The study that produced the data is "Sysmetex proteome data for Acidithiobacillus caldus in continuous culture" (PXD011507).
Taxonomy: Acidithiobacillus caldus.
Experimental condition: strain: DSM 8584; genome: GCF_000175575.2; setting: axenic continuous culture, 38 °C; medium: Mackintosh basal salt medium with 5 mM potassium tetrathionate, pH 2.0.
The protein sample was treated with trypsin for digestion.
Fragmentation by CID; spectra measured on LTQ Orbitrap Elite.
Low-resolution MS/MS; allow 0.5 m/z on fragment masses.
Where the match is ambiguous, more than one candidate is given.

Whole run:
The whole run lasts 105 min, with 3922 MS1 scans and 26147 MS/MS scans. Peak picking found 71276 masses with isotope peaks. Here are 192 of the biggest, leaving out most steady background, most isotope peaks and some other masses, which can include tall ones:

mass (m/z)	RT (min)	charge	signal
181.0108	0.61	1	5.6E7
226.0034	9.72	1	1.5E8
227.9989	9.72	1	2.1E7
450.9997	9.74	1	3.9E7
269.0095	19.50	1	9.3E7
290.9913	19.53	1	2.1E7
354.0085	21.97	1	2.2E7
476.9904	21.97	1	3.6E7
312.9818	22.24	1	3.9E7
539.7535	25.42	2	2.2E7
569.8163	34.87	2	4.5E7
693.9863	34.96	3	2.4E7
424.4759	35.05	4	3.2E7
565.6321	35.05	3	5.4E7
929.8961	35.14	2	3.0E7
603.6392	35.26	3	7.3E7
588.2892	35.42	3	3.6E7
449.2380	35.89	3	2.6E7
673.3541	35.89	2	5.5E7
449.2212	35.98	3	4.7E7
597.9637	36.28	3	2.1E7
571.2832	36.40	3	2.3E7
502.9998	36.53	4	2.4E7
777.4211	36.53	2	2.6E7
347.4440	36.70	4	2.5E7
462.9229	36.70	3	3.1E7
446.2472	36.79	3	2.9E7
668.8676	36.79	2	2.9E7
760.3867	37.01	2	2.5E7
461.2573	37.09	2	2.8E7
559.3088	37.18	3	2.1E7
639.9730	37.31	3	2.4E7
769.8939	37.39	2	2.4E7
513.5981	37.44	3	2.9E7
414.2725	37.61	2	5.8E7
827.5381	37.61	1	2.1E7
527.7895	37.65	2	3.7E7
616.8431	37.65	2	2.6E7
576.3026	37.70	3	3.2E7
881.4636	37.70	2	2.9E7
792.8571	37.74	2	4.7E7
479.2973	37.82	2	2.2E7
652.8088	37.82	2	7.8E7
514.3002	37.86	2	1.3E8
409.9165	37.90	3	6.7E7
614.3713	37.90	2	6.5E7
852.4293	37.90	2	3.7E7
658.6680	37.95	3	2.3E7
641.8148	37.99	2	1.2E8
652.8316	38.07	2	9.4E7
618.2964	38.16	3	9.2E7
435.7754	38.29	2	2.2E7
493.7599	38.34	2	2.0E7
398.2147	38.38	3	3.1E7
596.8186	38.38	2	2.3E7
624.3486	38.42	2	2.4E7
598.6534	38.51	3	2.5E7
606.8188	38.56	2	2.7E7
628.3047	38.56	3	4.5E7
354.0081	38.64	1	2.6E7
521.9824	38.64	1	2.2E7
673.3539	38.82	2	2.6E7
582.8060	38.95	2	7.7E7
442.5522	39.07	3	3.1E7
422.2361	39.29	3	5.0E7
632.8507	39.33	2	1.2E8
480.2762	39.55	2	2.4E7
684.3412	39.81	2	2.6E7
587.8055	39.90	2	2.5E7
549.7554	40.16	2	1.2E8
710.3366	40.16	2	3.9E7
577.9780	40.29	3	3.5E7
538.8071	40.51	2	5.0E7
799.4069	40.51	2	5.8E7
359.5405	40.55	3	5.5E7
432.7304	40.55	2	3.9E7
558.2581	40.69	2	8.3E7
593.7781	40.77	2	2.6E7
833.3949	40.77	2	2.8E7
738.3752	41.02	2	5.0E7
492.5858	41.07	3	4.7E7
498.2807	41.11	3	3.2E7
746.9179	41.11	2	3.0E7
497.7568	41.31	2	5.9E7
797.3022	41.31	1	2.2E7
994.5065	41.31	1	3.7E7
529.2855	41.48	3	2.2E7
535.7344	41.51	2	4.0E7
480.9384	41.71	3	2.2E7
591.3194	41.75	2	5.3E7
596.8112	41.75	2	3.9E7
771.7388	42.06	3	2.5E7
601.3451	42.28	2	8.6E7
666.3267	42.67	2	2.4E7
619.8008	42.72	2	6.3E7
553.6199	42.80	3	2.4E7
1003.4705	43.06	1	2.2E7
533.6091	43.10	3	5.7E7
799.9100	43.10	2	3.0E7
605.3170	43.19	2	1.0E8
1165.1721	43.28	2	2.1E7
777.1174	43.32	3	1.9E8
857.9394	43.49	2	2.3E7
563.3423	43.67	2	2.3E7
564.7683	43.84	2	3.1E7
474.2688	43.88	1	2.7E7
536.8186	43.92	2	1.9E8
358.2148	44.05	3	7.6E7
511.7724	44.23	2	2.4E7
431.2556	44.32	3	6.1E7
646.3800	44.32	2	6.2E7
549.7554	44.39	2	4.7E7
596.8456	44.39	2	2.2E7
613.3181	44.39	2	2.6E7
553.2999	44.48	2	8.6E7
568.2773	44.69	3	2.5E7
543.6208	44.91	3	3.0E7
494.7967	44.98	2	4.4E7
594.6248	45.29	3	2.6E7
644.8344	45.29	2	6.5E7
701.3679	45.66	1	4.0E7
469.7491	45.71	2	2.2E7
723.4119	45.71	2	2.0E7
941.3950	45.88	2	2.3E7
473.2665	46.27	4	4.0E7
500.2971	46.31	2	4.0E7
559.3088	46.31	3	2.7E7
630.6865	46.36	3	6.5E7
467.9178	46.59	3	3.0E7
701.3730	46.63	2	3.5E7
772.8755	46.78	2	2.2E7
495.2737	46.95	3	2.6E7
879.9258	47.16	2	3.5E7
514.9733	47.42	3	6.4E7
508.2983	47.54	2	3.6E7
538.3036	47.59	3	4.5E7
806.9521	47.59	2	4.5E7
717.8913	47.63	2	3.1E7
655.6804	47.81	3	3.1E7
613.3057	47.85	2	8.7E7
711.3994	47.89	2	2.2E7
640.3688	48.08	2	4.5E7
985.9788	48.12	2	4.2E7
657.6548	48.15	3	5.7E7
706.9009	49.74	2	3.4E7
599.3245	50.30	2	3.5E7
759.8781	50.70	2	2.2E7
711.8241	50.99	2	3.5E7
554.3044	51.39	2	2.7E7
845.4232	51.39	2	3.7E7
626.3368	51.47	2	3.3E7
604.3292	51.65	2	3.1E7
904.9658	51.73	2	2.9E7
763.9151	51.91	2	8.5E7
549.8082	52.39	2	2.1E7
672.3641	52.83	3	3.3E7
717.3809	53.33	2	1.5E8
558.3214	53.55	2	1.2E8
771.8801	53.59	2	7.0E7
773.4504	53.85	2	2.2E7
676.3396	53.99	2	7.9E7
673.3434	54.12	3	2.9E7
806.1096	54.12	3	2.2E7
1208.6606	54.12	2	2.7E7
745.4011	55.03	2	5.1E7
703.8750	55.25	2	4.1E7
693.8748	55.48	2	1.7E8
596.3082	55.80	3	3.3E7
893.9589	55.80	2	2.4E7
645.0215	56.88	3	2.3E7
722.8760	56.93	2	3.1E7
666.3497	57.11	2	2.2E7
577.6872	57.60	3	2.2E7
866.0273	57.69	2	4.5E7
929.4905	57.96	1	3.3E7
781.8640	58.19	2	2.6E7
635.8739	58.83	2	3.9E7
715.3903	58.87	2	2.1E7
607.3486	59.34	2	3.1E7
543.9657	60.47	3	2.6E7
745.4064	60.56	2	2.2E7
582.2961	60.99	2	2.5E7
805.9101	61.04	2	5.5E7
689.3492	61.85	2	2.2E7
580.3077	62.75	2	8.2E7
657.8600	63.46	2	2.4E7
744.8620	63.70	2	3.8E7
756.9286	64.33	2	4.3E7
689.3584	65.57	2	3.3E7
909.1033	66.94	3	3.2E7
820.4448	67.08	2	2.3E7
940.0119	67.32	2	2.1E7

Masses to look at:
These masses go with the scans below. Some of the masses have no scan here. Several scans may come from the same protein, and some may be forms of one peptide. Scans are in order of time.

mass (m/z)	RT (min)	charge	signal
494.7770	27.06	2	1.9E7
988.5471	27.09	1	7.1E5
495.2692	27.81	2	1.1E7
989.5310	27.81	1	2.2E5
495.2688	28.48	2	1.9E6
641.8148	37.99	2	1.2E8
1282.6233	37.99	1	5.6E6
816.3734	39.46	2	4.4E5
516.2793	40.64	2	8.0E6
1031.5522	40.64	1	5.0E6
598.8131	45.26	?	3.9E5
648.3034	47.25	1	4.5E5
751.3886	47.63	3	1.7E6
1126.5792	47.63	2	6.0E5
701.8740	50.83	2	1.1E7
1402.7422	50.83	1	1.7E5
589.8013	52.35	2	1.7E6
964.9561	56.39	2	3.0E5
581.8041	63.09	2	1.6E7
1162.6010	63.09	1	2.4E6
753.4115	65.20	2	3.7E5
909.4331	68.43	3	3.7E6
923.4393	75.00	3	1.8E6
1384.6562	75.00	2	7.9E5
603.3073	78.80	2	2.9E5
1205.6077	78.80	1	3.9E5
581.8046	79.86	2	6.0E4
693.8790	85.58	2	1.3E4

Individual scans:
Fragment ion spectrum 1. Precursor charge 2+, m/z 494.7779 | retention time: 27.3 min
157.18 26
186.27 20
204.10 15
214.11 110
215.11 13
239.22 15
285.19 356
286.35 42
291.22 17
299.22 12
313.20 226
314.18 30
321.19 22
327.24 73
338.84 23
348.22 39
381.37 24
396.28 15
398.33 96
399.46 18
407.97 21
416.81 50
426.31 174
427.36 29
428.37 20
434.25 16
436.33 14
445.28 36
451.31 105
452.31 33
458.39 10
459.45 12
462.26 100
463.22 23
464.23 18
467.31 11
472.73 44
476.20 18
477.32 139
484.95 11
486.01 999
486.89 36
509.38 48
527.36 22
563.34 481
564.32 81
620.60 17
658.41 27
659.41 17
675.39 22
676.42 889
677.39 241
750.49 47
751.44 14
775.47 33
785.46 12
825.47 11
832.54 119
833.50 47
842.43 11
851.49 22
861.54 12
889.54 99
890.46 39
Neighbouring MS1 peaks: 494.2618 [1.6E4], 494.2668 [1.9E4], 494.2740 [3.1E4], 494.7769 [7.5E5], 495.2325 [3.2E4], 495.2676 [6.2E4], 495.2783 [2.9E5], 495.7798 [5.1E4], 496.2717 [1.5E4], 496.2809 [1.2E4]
Likeliest peptide: VGGVLTNGSGK
Estimated confidence: near certain
Protein: Porin (BAE27_08655, A0A1E7YM41)
Peaks accounted for: 157.18: b2, 214.11: b3, 285.19: a4, 313.20: b4, 338.84: y7^2, 348.22: y4, 398.33: a5, 416.81: y9^2, 426.31: b5, 427.36: b5 13C, 462.26: y5, 463.22: y5 13C, 486.01: precursor-H2O^2, 509.38: b6-H2O, 527.36: b6, 563.34: y6, 564.32: y6 13C, 658.41: y7-H2O, 676.42: y7, 677.39: y7 13C, 775.47: y8, 832.54: y9, 833.50: y9 13C, 889.54: y10, 890.46: y10 13C

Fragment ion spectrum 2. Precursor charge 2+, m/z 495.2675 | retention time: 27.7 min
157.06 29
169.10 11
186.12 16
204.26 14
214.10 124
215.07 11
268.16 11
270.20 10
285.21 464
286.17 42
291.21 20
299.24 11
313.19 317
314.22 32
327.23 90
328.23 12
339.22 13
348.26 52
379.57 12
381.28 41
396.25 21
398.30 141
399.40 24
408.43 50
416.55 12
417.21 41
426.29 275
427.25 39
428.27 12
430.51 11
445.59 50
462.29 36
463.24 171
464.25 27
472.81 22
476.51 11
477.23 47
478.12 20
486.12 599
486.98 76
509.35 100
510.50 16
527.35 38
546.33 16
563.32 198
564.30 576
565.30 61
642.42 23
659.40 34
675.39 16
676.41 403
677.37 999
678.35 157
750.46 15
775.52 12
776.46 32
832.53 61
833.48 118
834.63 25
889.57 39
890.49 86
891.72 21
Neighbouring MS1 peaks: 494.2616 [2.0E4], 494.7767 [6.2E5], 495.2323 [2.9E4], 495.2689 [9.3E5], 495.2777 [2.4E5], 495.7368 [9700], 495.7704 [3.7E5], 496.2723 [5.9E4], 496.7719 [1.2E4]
Against scan 1, this peptide measures about 0.98 Da heavier. The peaks in common include scan 1's b2, b3, b4, b5, b6, y4 and y9^2.
Likeliest peptide: VGGVLTN(deam)GSGK
Estimated confidence: near certain
Protein: Porin (BAE27_08655, A0A1E7YM41)
Peaks accounted for: 157.06: b2, 214.10: b3, 285.21: a4, 291.21: y3, 313.19: b4, 348.26: y4, 398.30: a5, 417.21: y9^2, 426.29: b5, 427.25: b5 13C, 463.24: y5, 464.25: y5 13C, 486.12: precursor-H2O^2, 509.35: b6-H2O, 510.50: b6-H2O 13C, 527.35: b6, 564.30: y6, 565.30: y6 13C, 642.42: b7, 659.40: y7-H2O, 677.37: y7, 678.35: y7 13C, 776.46: y8, 833.48: y9, 834.63: y9 13C, 890.49: y10

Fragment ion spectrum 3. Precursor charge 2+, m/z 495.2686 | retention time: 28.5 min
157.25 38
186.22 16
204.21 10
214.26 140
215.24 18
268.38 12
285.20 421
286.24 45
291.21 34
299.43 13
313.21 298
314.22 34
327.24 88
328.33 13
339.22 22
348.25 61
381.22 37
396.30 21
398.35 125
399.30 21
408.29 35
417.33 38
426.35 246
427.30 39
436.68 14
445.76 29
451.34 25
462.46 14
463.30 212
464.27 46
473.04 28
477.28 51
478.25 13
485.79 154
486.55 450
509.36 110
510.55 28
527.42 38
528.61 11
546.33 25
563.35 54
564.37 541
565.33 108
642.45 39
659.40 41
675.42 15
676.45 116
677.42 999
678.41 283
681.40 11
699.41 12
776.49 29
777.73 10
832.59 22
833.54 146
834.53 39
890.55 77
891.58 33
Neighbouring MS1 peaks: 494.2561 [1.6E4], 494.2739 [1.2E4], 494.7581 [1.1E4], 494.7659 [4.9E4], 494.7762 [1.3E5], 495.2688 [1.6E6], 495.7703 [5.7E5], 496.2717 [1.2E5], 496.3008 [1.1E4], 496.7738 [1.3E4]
The same precursor as scan 2. Shared peaks include that scan's y4, y5, y6, y7, y8, y9, y9^2 and y10.
Likeliest peptide: VGGVLTN(deam)GSGK
Estimated confidence: near certain
Protein: Porin (BAE27_08655, A0A1E7YM41)
Peaks accounted for: 157.25: b2, 204.21: y2, 214.26: b3, 285.20: a4, 291.21: y3, 313.21: b4, 339.22: y7^2, 348.25: y4, 398.35: a5, 417.33: y9^2, 426.35: b5, 427.30: b5 13C, 445.76: y10^2, 463.30: y5, 464.27: y5 13C, 486.55: precursor-H2O^2, 509.36: b6-H2O, 510.55: b6-H2O 13C, 527.42: b6, 528.61: b6 13C, 546.33: y6-H2O, 564.37: y6, 565.33: y6 13C, 642.45: b7, 659.40: y7-H2O, 677.42: y7, 678.41: y7 13C, 681.40: b8-H2O, 699.41: b8, 776.49: y8, 833.54: y9, 834.53: y9 13C, 890.55: y10, 891.58: y10 13C

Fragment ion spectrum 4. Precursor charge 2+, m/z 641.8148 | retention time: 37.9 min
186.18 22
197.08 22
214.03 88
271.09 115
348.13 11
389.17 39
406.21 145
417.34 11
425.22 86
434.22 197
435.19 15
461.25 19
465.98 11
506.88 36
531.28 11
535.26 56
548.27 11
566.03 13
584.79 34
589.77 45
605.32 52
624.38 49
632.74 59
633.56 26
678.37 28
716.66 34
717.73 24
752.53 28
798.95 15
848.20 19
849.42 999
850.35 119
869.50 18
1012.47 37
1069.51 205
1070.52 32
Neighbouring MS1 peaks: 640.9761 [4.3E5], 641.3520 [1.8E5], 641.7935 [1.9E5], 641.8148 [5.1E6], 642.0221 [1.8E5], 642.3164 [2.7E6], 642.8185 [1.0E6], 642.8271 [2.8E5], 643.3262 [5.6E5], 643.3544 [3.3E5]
Likeliest peptide: NVGYPFGSGQTR
Estimated confidence: near certain
Protein: Porin (BAE27_08655, A0A1E7YM41)
Peaks accounted for: 186.18: a2, 197.08: b2-NH3, 214.03: b2, 271.09: b3, 406.21: a4, 425.22: y8^2, 434.22: b4, 435.19: b4 13C, 461.25: y4, 506.88: y9^2, 535.26: y10^2, 548.27: y5, 584.79: y11^2, 605.32: y6, 632.74: precursor-H2O^2, 678.37: b6, 849.42: y8, 850.35: y8 13C, 1012.47: y9, 1069.51: y10, 1070.52: y10 13C

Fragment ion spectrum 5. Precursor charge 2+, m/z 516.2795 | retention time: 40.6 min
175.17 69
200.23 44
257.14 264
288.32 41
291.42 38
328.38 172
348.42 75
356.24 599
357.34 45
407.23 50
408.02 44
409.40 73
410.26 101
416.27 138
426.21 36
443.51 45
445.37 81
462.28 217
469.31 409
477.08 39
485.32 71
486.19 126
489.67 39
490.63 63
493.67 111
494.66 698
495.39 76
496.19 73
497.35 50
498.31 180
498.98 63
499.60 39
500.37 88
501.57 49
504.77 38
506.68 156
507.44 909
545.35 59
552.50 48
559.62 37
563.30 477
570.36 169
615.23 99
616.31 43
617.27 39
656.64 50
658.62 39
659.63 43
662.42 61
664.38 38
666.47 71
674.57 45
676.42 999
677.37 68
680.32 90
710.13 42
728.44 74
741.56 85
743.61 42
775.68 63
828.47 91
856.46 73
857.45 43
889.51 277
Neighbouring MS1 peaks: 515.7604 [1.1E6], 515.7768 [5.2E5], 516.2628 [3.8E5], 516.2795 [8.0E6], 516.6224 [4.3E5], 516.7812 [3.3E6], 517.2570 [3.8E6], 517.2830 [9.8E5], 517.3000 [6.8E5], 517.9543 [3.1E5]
Compared with scan 1, this peptide measures about 43.00 Da heavier. The peaks in common include scan 1's y5, y6, y7 and y10. Shifted by that mass: that scan's b2 to 200.23, b3 to 257.14, b4 to 356.24, b5 to 469.31, b6 to 570.36.
Likeliest peptide: (carb)-VGGVLTNGSGK
Estimated confidence: very likely
Protein: Porin (BAE27_08655, A0A1E7YM41)
Peaks accounted for: 200.23: b2, 257.14: b3, 356.24: b4, 357.34: b4 13C, 445.37: y10^2, 462.28: y5, 469.31: b5, 507.44: precursor-H2O^2, 545.35: y6-H2O, 563.30: y6, 570.36: b6, 666.47: b7-H2O, 676.42: y7, 677.37: y7 13C, 741.56: b8, 828.47: b9, 889.51: y10

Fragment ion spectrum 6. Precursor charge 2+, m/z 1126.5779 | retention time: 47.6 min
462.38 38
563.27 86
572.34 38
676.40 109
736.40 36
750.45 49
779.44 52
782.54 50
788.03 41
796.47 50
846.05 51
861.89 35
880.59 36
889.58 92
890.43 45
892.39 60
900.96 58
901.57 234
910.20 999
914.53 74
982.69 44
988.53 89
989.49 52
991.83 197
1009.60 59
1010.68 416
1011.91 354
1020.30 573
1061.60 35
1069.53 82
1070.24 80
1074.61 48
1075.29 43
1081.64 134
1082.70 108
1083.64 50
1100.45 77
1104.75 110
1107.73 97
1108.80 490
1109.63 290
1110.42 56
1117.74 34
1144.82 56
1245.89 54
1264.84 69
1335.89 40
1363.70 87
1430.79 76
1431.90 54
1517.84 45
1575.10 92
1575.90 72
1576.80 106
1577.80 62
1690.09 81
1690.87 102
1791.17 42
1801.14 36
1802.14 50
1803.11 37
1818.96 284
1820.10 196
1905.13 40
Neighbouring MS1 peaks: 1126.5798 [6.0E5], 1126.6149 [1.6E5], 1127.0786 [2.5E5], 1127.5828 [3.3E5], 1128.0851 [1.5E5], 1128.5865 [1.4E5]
Relative to scan 4, the neutral mass is about 969.53 Da heavier. Shifted by that mass, divided by the ion's charge: scan 4's y4 to 1430.79 (y15 here), y5 to 1517.84 (y16 here), y8 to 1818.96 (y19 here), y8^2 to 910.20 (y19^2 here), y9^2 to 991.83 (y20^2 here).
Likeliest peptide: NVGYPFGSGQTRVGGVLTNGSGK
Estimated confidence: near certain
Protein: Porin (BAE27_08655, A0A1E7YM41)
Peaks accounted for: 462.38: y5, 563.27: y6, 676.40: y7, 750.45: y16-H2O^2, 788.03: y17^2, 889.58: y10, 890.43: y10 13C, 900.96: y19-H2O^2, 910.20: y19^2, 988.53: y11, 991.83: y20^2, 1020.30: y21^2, 1069.53: y22^2, 1117.74: precursor-H2O^2, 1144.82: y12, 1363.70: b13, 1430.79: y15, 1431.90: y15 13C, 1517.84: y16, 1576.80: b16, 1577.80: b16 13C, 1690.09: b17, 1818.96: y19, 1820.10: y19 13C, 1905.13: b19

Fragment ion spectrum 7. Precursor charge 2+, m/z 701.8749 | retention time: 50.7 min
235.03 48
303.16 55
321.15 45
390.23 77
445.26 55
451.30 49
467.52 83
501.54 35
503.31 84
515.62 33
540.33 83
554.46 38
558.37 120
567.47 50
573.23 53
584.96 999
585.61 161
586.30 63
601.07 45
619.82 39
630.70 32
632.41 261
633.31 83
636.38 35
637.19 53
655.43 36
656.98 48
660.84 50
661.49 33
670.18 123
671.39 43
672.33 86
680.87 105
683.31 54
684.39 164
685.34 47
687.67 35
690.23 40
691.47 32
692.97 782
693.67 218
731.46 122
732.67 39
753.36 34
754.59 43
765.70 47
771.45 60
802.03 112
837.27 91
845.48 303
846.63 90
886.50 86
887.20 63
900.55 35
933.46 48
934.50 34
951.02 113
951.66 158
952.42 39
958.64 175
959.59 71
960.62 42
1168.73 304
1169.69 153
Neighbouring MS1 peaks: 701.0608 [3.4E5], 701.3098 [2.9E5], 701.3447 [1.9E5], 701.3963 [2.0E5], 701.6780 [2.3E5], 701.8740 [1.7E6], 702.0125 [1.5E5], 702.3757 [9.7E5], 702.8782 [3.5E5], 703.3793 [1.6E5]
Likeliest peptide: M(ox)SPLLNVELSGAR
Estimated confidence: near certain
Protein: Porin (BAE27_08655, A0A1E7YM41)
Peaks accounted for: 235.03: b2, 303.16: y3, 390.23: y4, 445.26: b4, 503.31: y5, 540.33: b5-H2O, 558.37: b5, 584.96: y11^2, 632.41: y6, 633.31: y6 13C, 655.43: b6-NH3, 672.33: b6, 692.97: precursor-H2O^2, 731.46: y7, 753.36: b7-H2O, 771.45: b7, 845.48: y8, 846.63: y8 13C, 900.55: b8, 958.64: y9, 959.59: y9 13C, 1168.73: y11, 1169.69: y11 13C

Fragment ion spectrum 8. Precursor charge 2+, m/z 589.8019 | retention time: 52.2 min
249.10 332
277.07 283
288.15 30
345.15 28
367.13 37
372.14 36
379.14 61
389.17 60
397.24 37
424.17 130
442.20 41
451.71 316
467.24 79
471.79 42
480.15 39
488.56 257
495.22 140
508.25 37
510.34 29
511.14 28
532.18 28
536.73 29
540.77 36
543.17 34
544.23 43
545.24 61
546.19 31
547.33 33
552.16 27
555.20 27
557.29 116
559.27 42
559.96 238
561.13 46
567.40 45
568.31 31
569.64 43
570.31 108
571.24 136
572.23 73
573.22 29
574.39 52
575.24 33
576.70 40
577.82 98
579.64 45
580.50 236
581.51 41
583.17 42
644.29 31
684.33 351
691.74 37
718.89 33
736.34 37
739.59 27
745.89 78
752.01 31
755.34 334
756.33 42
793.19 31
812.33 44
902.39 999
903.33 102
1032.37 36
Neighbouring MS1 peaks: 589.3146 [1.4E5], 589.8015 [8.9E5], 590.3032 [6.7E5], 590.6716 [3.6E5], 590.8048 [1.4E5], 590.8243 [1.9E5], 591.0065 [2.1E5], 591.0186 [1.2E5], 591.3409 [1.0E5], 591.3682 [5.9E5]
Likeliest peptide: YLFAGM(ox)LGYK
Estimated confidence: near certain
Protein: Porin (BAE27_08655, A0A1E7YM41)
Peaks accounted for: 249.10: a2, 277.07: b2, 367.13: y3, 424.17: b3, 451.71: y8^2, 467.24: a4, 480.15: y4, 495.22: b4, 508.25: y9^2, 552.16: b5, 684.33: y6, 755.34: y7, 756.33: y7 13C, 812.33: b7, 902.39: y8, 903.33: y8 13C, 1032.37: b9

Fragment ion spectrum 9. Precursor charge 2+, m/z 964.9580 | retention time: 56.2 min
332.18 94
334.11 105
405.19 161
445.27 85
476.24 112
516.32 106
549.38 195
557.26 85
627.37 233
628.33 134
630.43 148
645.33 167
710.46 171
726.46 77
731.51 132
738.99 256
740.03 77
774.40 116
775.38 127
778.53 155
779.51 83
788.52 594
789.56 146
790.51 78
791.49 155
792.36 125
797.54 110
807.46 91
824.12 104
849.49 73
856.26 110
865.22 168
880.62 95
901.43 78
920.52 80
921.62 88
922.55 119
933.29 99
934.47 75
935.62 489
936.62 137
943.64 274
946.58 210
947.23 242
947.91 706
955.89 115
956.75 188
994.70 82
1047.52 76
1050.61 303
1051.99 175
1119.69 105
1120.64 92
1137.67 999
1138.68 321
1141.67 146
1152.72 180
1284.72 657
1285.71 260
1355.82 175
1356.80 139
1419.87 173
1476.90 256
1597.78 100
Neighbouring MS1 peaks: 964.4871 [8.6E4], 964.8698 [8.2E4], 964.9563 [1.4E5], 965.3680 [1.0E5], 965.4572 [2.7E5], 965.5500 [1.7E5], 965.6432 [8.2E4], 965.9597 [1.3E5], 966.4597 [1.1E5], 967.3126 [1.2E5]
Likeliest peptide: SLDGSNAFSDFGTNALNAK
Estimated confidence: near certain
Protein: Porin (BAE27_08655, A0A1E7YM41)
Peaks accounted for: 332.18: y3, 445.27: y4, 516.32: y5, 557.26: b6-NH3, 627.37: b7-H2O, 630.43: y6, 645.33: b7, 726.46: y14-H2O^2, 731.51: y7, 774.40: b8-H2O, 775.38: b8-NH3, 788.52: y8, 789.56: y8 13C, 807.46: y16^2, 865.22: y17^2, 921.62: y18^2, 935.62: y9, 936.62: y9 13C, 955.89: precursor-H2O^2, 1050.61: y10, 1137.67: y11, 1138.68: y11 13C, 1141.67: b11, 1284.72: y12, 1285.71: y12 13C, 1355.82: y13, 1356.80: y13 13C, 1597.78: b16

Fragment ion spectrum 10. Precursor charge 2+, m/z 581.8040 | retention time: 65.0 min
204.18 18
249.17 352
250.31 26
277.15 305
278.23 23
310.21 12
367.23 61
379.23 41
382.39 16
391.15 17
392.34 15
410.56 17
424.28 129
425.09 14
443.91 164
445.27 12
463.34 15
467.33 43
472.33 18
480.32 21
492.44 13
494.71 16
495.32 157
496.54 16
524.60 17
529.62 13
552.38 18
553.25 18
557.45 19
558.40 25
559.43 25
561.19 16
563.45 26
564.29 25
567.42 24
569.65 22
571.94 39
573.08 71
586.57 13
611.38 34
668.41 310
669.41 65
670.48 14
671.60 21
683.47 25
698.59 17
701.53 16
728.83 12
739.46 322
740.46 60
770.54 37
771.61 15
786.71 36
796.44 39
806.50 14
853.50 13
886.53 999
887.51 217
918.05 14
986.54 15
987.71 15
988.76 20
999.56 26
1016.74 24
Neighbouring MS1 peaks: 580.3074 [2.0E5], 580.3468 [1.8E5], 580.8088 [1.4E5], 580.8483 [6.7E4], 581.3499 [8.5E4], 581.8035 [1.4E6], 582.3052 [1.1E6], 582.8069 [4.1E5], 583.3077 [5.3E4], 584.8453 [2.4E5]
Against scan 8, this peptide measures about 16.00 Da lighter. The peaks in common include scan 8's b2, b3, b4, y3 and y4. Moved by the same mass, divided by the ion's charge: that scan's b7 to 796.44, y6 to 668.41, y7 to 739.46, y8 to 886.53, y8^2 to 443.91.
Likeliest peptide: YLFAGMLGYK
Estimated confidence: near certain
Protein: Porin (BAE27_08655, A0A1E7YM41)
Peaks accounted for: 249.17: a2, 277.15: b2, 367.23: y3, 424.28: b3, 425.09: b3 13C, 443.91: y8^2, 467.33: a4, 480.32: y4, 495.32: b4, 611.38: y5, 668.41: y6, 669.41: y6 13C, 683.47: b6, 739.46: y7, 740.46: y7 13C, 796.44: b7, 886.53: y8, 887.51: y8 13C, 999.56: y9

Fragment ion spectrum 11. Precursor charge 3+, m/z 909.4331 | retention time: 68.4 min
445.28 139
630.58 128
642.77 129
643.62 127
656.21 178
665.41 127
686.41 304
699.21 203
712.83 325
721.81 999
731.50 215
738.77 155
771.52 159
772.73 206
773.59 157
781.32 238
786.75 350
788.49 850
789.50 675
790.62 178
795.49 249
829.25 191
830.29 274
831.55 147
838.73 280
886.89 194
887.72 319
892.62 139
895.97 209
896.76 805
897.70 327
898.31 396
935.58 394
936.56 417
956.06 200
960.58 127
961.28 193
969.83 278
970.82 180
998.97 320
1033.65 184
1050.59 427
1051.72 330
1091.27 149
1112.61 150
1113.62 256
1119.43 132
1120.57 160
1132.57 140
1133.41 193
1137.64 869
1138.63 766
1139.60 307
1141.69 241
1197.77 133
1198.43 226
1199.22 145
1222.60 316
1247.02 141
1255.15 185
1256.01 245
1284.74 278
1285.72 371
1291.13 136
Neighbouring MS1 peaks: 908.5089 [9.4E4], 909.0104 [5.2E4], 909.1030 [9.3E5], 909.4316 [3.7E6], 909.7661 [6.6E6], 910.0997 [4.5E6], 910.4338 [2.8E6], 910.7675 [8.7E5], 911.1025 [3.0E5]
Compared with scan 9, the neutral mass is about 797.38 Da heavier. The peaks in common include scan 9's y4, y6, y7, y8, y9, y10, y11 and y12.
Likeliest peptide: IGIFDN(deam)HSLDGSNAFSDFGTNALNAK
Estimated confidence: likely
Alternative assignments: IGIFDNHSLDGSN(deam)AFSDFGTNALNAK (long shot)
Protein: Porin (BAE27_08655, A0A1E7YM41)
Fragments explained for the leading candidate: 445.28: y4, 630.58: y6, 686.41: b13^2, 721.81: b14^2, 731.50: y7, 771.52: y8-NH3, 788.49: y8, 795.49: b15^2, 896.76: b17^2, 935.58: y9, 1033.65: y20^2 or y10-NH3, 1050.59: y10, 1051.72: y10 13C, 1091.27: y21^2, 1113.62: b10, 1120.57: y11-NH3, 1132.57: b22-H2O^2, 1137.64: y11, 1138.63: y11 13C, 1141.69: b22^2, 1198.43: b23^2, 1255.15: b24^2, 1284.74: y12

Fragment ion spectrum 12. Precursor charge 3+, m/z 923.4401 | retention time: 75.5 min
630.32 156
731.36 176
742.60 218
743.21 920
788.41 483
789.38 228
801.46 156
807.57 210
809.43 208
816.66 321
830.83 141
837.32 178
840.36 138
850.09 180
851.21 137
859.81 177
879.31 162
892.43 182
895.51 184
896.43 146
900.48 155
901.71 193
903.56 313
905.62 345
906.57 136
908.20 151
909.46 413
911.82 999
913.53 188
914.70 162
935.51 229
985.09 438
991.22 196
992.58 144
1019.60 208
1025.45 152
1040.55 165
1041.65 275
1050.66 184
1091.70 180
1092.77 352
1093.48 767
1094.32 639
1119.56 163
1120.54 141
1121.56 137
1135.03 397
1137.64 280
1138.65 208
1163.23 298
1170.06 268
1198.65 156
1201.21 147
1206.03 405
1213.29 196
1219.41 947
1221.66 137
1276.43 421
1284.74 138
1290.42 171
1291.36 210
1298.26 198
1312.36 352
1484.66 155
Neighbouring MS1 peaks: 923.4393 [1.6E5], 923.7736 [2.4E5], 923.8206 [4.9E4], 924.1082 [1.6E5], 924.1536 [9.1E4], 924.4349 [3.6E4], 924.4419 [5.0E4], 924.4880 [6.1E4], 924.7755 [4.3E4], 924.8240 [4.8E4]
Against scan 9, the neutral mass is about 839.40 Da heavier. The peaks in common include that scan's y6, y7, y8, y9, y10, y11 and y12. Shifted by that mass: scan 9's b7 to 1484.66 (b14 here).
Likeliest peptide: (carb)-IGIFDNHSLDGSNAFSDFGTNALNAK
Estimated confidence: likely
Protein: Porin (BAE27_08655, A0A1E7YM41), if the peptide is right
Peaks accounted for: 630.32: y6, 731.36: y7, 743.21: b14^2, 788.41: y8, 789.38: y8 13C, 807.57: y16^2 or b15-H2O^2, 816.66: b15^2, 840.36: b7, 859.81: b16^2, 909.46: b8-H2O, 935.51: y9, 991.22: b18^2, 1019.60: b19^2, 1040.55: b9, 1050.66: y10, 1119.56: y11-H2O, 1120.54: y11-H2O 13C, 1137.64: y11, 1138.65: y11 13C, 1219.41: b23^2, 1221.66: y23^2, 1276.43: b24^2, 1284.74: y12, 1484.66: b14

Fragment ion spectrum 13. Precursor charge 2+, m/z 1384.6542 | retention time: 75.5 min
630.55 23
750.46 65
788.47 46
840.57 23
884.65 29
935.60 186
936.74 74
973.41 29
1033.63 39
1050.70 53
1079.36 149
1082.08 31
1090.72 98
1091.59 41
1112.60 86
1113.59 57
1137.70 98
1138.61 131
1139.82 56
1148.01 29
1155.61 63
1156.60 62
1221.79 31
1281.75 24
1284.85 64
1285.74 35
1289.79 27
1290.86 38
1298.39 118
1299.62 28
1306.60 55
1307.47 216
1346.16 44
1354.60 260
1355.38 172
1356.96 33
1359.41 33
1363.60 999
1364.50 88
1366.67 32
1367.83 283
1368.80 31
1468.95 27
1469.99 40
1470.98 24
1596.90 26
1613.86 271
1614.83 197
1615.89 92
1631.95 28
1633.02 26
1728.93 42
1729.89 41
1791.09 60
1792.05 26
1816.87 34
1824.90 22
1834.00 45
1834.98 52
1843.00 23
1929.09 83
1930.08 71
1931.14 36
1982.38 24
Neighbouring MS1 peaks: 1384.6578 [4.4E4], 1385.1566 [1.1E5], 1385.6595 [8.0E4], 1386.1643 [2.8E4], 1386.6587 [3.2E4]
Relative to scan 9, this peptide measures about 839.39 Da heavier. Recurring here: that scan's y6, y8, y9, y10 and y12.
Likeliest peptide: (carb)-IGIFDNHSLDGSNAFSDFGTNALNAK
Estimated confidence: very likely
Protein: Porin (BAE27_08655, A0A1E7YM41)
Peaks accounted for: 630.55: y6, 788.47: y8, 840.57: b7, 935.60: y9, 936.74: y9 13C, 1050.70: y10, 1090.72: y21^2, 1137.70: y11 or b10-H2O, 1138.61: b10-NH3, 1155.61: b10, 1221.79: y23^2, 1281.75: b12-H2O, 1284.85: y12, 1285.74: y12 13C, 1469.99: y14, 1470.98: y14 13C, 1596.90: y16-NH3, 1613.86: y16, 1631.95: b15, 1633.02: b15 13C, 1728.93: y17, 1729.89: y17 13C, 1816.87: b17-NH3, 1824.90: y18-NH3, 1834.00: b17, 1834.98: b17 13C, 1929.09: y19, 1930.08: y19 13C

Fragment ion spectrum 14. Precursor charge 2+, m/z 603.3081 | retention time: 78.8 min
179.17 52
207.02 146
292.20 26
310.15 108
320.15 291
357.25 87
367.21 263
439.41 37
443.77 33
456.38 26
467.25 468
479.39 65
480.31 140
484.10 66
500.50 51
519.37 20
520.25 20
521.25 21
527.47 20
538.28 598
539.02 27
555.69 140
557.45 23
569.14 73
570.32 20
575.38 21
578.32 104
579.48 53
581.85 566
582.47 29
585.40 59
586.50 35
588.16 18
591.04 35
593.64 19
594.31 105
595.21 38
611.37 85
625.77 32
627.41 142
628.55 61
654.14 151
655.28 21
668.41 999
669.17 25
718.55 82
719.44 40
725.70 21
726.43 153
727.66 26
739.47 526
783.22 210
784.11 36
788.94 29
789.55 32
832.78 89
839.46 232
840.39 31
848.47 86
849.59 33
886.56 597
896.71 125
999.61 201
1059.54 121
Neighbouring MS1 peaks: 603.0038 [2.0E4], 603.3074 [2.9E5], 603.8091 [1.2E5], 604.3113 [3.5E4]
Compared with scan 10, the neutral mass is about 43.01 Da heavier. Shared peaks include that scan's y3, y4, y5, y6, y7, y8, y8^2 and y9. Moved by the same mass: that scan's b2 to 320.15, b3 to 467.25, b4 to 538.28, b6 to 726.43, b7 to 839.46.
Likeliest peptide: (carb)-YLFAGMLGYK
Estimated confidence: very likely
Protein: Porin (BAE27_08655, A0A1E7YM41)
Peaks accounted for: 179.17: a1, 207.02: b1, 310.15: y2, 320.15: b2, 367.21: y3, 439.41: a3, 443.77: y8^2, 467.25: b3, 480.31: y4, 500.50: y9^2, 538.28: b4, 611.37: y5, 668.41: y6, 726.43: b6, 739.47: y7, 839.46: b7, 840.39: b7 13C, 886.56: y8, 999.61: y9, 1059.54: b9

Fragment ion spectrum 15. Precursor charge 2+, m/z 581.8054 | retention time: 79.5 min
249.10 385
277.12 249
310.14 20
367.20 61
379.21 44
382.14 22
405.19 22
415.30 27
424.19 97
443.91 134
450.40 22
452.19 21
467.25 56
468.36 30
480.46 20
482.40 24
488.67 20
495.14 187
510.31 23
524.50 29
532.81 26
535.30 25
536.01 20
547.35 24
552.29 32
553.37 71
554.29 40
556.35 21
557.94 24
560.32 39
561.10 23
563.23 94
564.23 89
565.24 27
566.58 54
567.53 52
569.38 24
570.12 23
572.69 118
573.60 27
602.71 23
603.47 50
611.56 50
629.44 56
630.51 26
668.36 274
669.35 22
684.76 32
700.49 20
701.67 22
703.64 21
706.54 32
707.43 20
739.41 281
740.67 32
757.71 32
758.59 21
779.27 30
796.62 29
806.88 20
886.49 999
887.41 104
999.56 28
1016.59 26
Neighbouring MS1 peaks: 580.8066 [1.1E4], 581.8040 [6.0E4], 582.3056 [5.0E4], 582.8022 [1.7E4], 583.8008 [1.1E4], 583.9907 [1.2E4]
Same precursor as scan 10, but 14 min later. Shared peaks include that scan's b3, b4, y3, y6, y7, y8, y8^2 and y9.
Likeliest peptide: YLFAGMLGYK
Estimated confidence: near certain
Protein: Porin (BAE27_08655, A0A1E7YM41)
Peaks accounted for: 249.10: a2, 277.12: b2, 310.14: y2, 367.20: y3, 424.19: b3, 443.91: y8^2, 467.25: a4, 495.14: b4, 552.29: b5, 572.69: precursor-H2O^2, 668.36: y6, 669.35: y6 13C, 739.41: y7, 886.49: y8, 887.41: y8 13C, 999.56: y9, 1016.59: b9

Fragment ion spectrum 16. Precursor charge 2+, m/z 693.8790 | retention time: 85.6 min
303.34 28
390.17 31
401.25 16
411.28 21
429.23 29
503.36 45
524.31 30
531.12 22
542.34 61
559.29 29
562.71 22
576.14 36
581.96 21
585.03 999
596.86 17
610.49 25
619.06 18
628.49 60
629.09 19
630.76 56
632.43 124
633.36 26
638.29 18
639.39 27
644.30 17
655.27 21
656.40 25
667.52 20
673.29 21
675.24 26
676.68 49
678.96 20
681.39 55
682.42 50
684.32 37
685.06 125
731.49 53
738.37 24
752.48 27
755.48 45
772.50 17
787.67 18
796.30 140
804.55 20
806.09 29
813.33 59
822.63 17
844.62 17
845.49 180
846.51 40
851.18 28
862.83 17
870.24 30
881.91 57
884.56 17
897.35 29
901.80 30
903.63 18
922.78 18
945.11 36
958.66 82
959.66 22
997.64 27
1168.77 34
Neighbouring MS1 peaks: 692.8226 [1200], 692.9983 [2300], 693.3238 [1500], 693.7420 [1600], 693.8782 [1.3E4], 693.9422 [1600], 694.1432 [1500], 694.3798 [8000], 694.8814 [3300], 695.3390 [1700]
Against scan 7, this peptide measures about 15.99 Da lighter. The peaks in common include that scan's y4, y5, y6, y7, y8, y9, y11 and y11^2. Moved by the same mass: scan 7's b4 to 429.23, b5 to 542.34, b6 to 656.40, b7 to 755.48, b8 to 884.56.
Likeliest peptide: MSPLLNVELSGAR
Estimated confidence: near certain
Protein: Porin (BAE27_08655, A0A1E7YM41)
Peaks accounted for: 303.34: y3, 390.17: y4, 411.28: b4-H2O, 429.23: b4, 503.36: y5, 524.31: b5-H2O, 542.34: b5, 585.03: y11^2, 632.43: y6, 633.36: y6 13C, 639.39: b6-NH3, 656.40: b6, 685.06: precursor-H2O^2, 731.49: y7, 738.37: b7-NH3, 755.48: b7, 845.49: y8, 846.51: y8 13C, 884.56: b8, 958.66: y9, 959.66: y9 13C, 997.64: b9, 1168.77: y11

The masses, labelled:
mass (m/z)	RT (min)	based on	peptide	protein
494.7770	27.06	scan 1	VGGVLTNGSGK	Porin (A0A1E7YM41)
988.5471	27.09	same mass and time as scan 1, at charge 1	VGGVLTNGSGK	Porin (A0A1E7YM41)
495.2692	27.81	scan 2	VGGVLTN(deam)GSGK	Porin (A0A1E7YM41)
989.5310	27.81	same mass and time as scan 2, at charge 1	VGGVLTN(deam)GSGK	Porin (A0A1E7YM41)
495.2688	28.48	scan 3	VGGVLTN(deam)GSGK	Porin (A0A1E7YM41)
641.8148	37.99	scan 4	NVGYPFGSGQTR	Porin (A0A1E7YM41)
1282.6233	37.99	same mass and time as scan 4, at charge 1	NVGYPFGSGQTR	Porin (A0A1E7YM41)
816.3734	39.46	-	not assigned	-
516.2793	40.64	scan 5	(carb)-VGGVLTNGSGK	Porin (A0A1E7YM41)
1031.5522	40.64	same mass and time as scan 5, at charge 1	(carb)-VGGVLTNGSGK	Porin (A0A1E7YM41)
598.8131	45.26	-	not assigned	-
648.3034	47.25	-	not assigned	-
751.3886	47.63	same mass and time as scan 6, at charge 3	NVGYPFGSGQTRVGGVLTNGSGK	Porin (A0A1E7YM41)
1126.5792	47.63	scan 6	NVGYPFGSGQTRVGGVLTNGSGK	Porin (A0A1E7YM41)
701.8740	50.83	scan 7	M(ox)SPLLNVELSGAR	Porin (A0A1E7YM41)
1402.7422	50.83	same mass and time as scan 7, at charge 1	M(ox)SPLLNVELSGAR	Porin (A0A1E7YM41)
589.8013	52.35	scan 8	YLFAGM(ox)LGYK	Porin (A0A1E7YM41)
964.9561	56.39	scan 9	SLDGSNAFSDFGTNALNAK	Porin (A0A1E7YM41)
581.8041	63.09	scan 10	YLFAGMLGYK	Porin (A0A1E7YM41)
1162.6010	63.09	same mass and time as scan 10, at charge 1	YLFAGMLGYK	Porin (A0A1E7YM41)
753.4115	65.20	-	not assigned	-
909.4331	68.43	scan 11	IGIFDN(deam)HSLDGSNAFSDFGTNALNAK (site uncertain)	Porin (A0A1E7YM41)
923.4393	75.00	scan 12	(carb)-IGIFDNHSLDGSNAFSDFGTNALNAK (uncertain)	Porin (A0A1E7YM41), if the peptide is right
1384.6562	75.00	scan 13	(carb)-IGIFDNHSLDGSNAFSDFGTNALNAK	Porin (A0A1E7YM41)
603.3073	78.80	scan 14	(carb)-YLFAGMLGYK	Porin (A0A1E7YM41)
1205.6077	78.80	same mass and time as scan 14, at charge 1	(carb)-YLFAGMLGYK	Porin (A0A1E7YM41)
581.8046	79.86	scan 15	YLFAGMLGYK	Porin (A0A1E7YM41)
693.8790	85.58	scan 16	MSPLLNVELSGAR	Porin (A0A1E7YM41)

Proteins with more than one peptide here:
- Scans 1, 2, 3, 4, 5, 6, 7, 8, 9, 10, 11, 13, 14, 15 and 16: 7 peptides of Porin (BAE27_08655, A0A1E7YM41). These scans cover residues 178-249 of its 411 residues. Scan 12 may belong here too.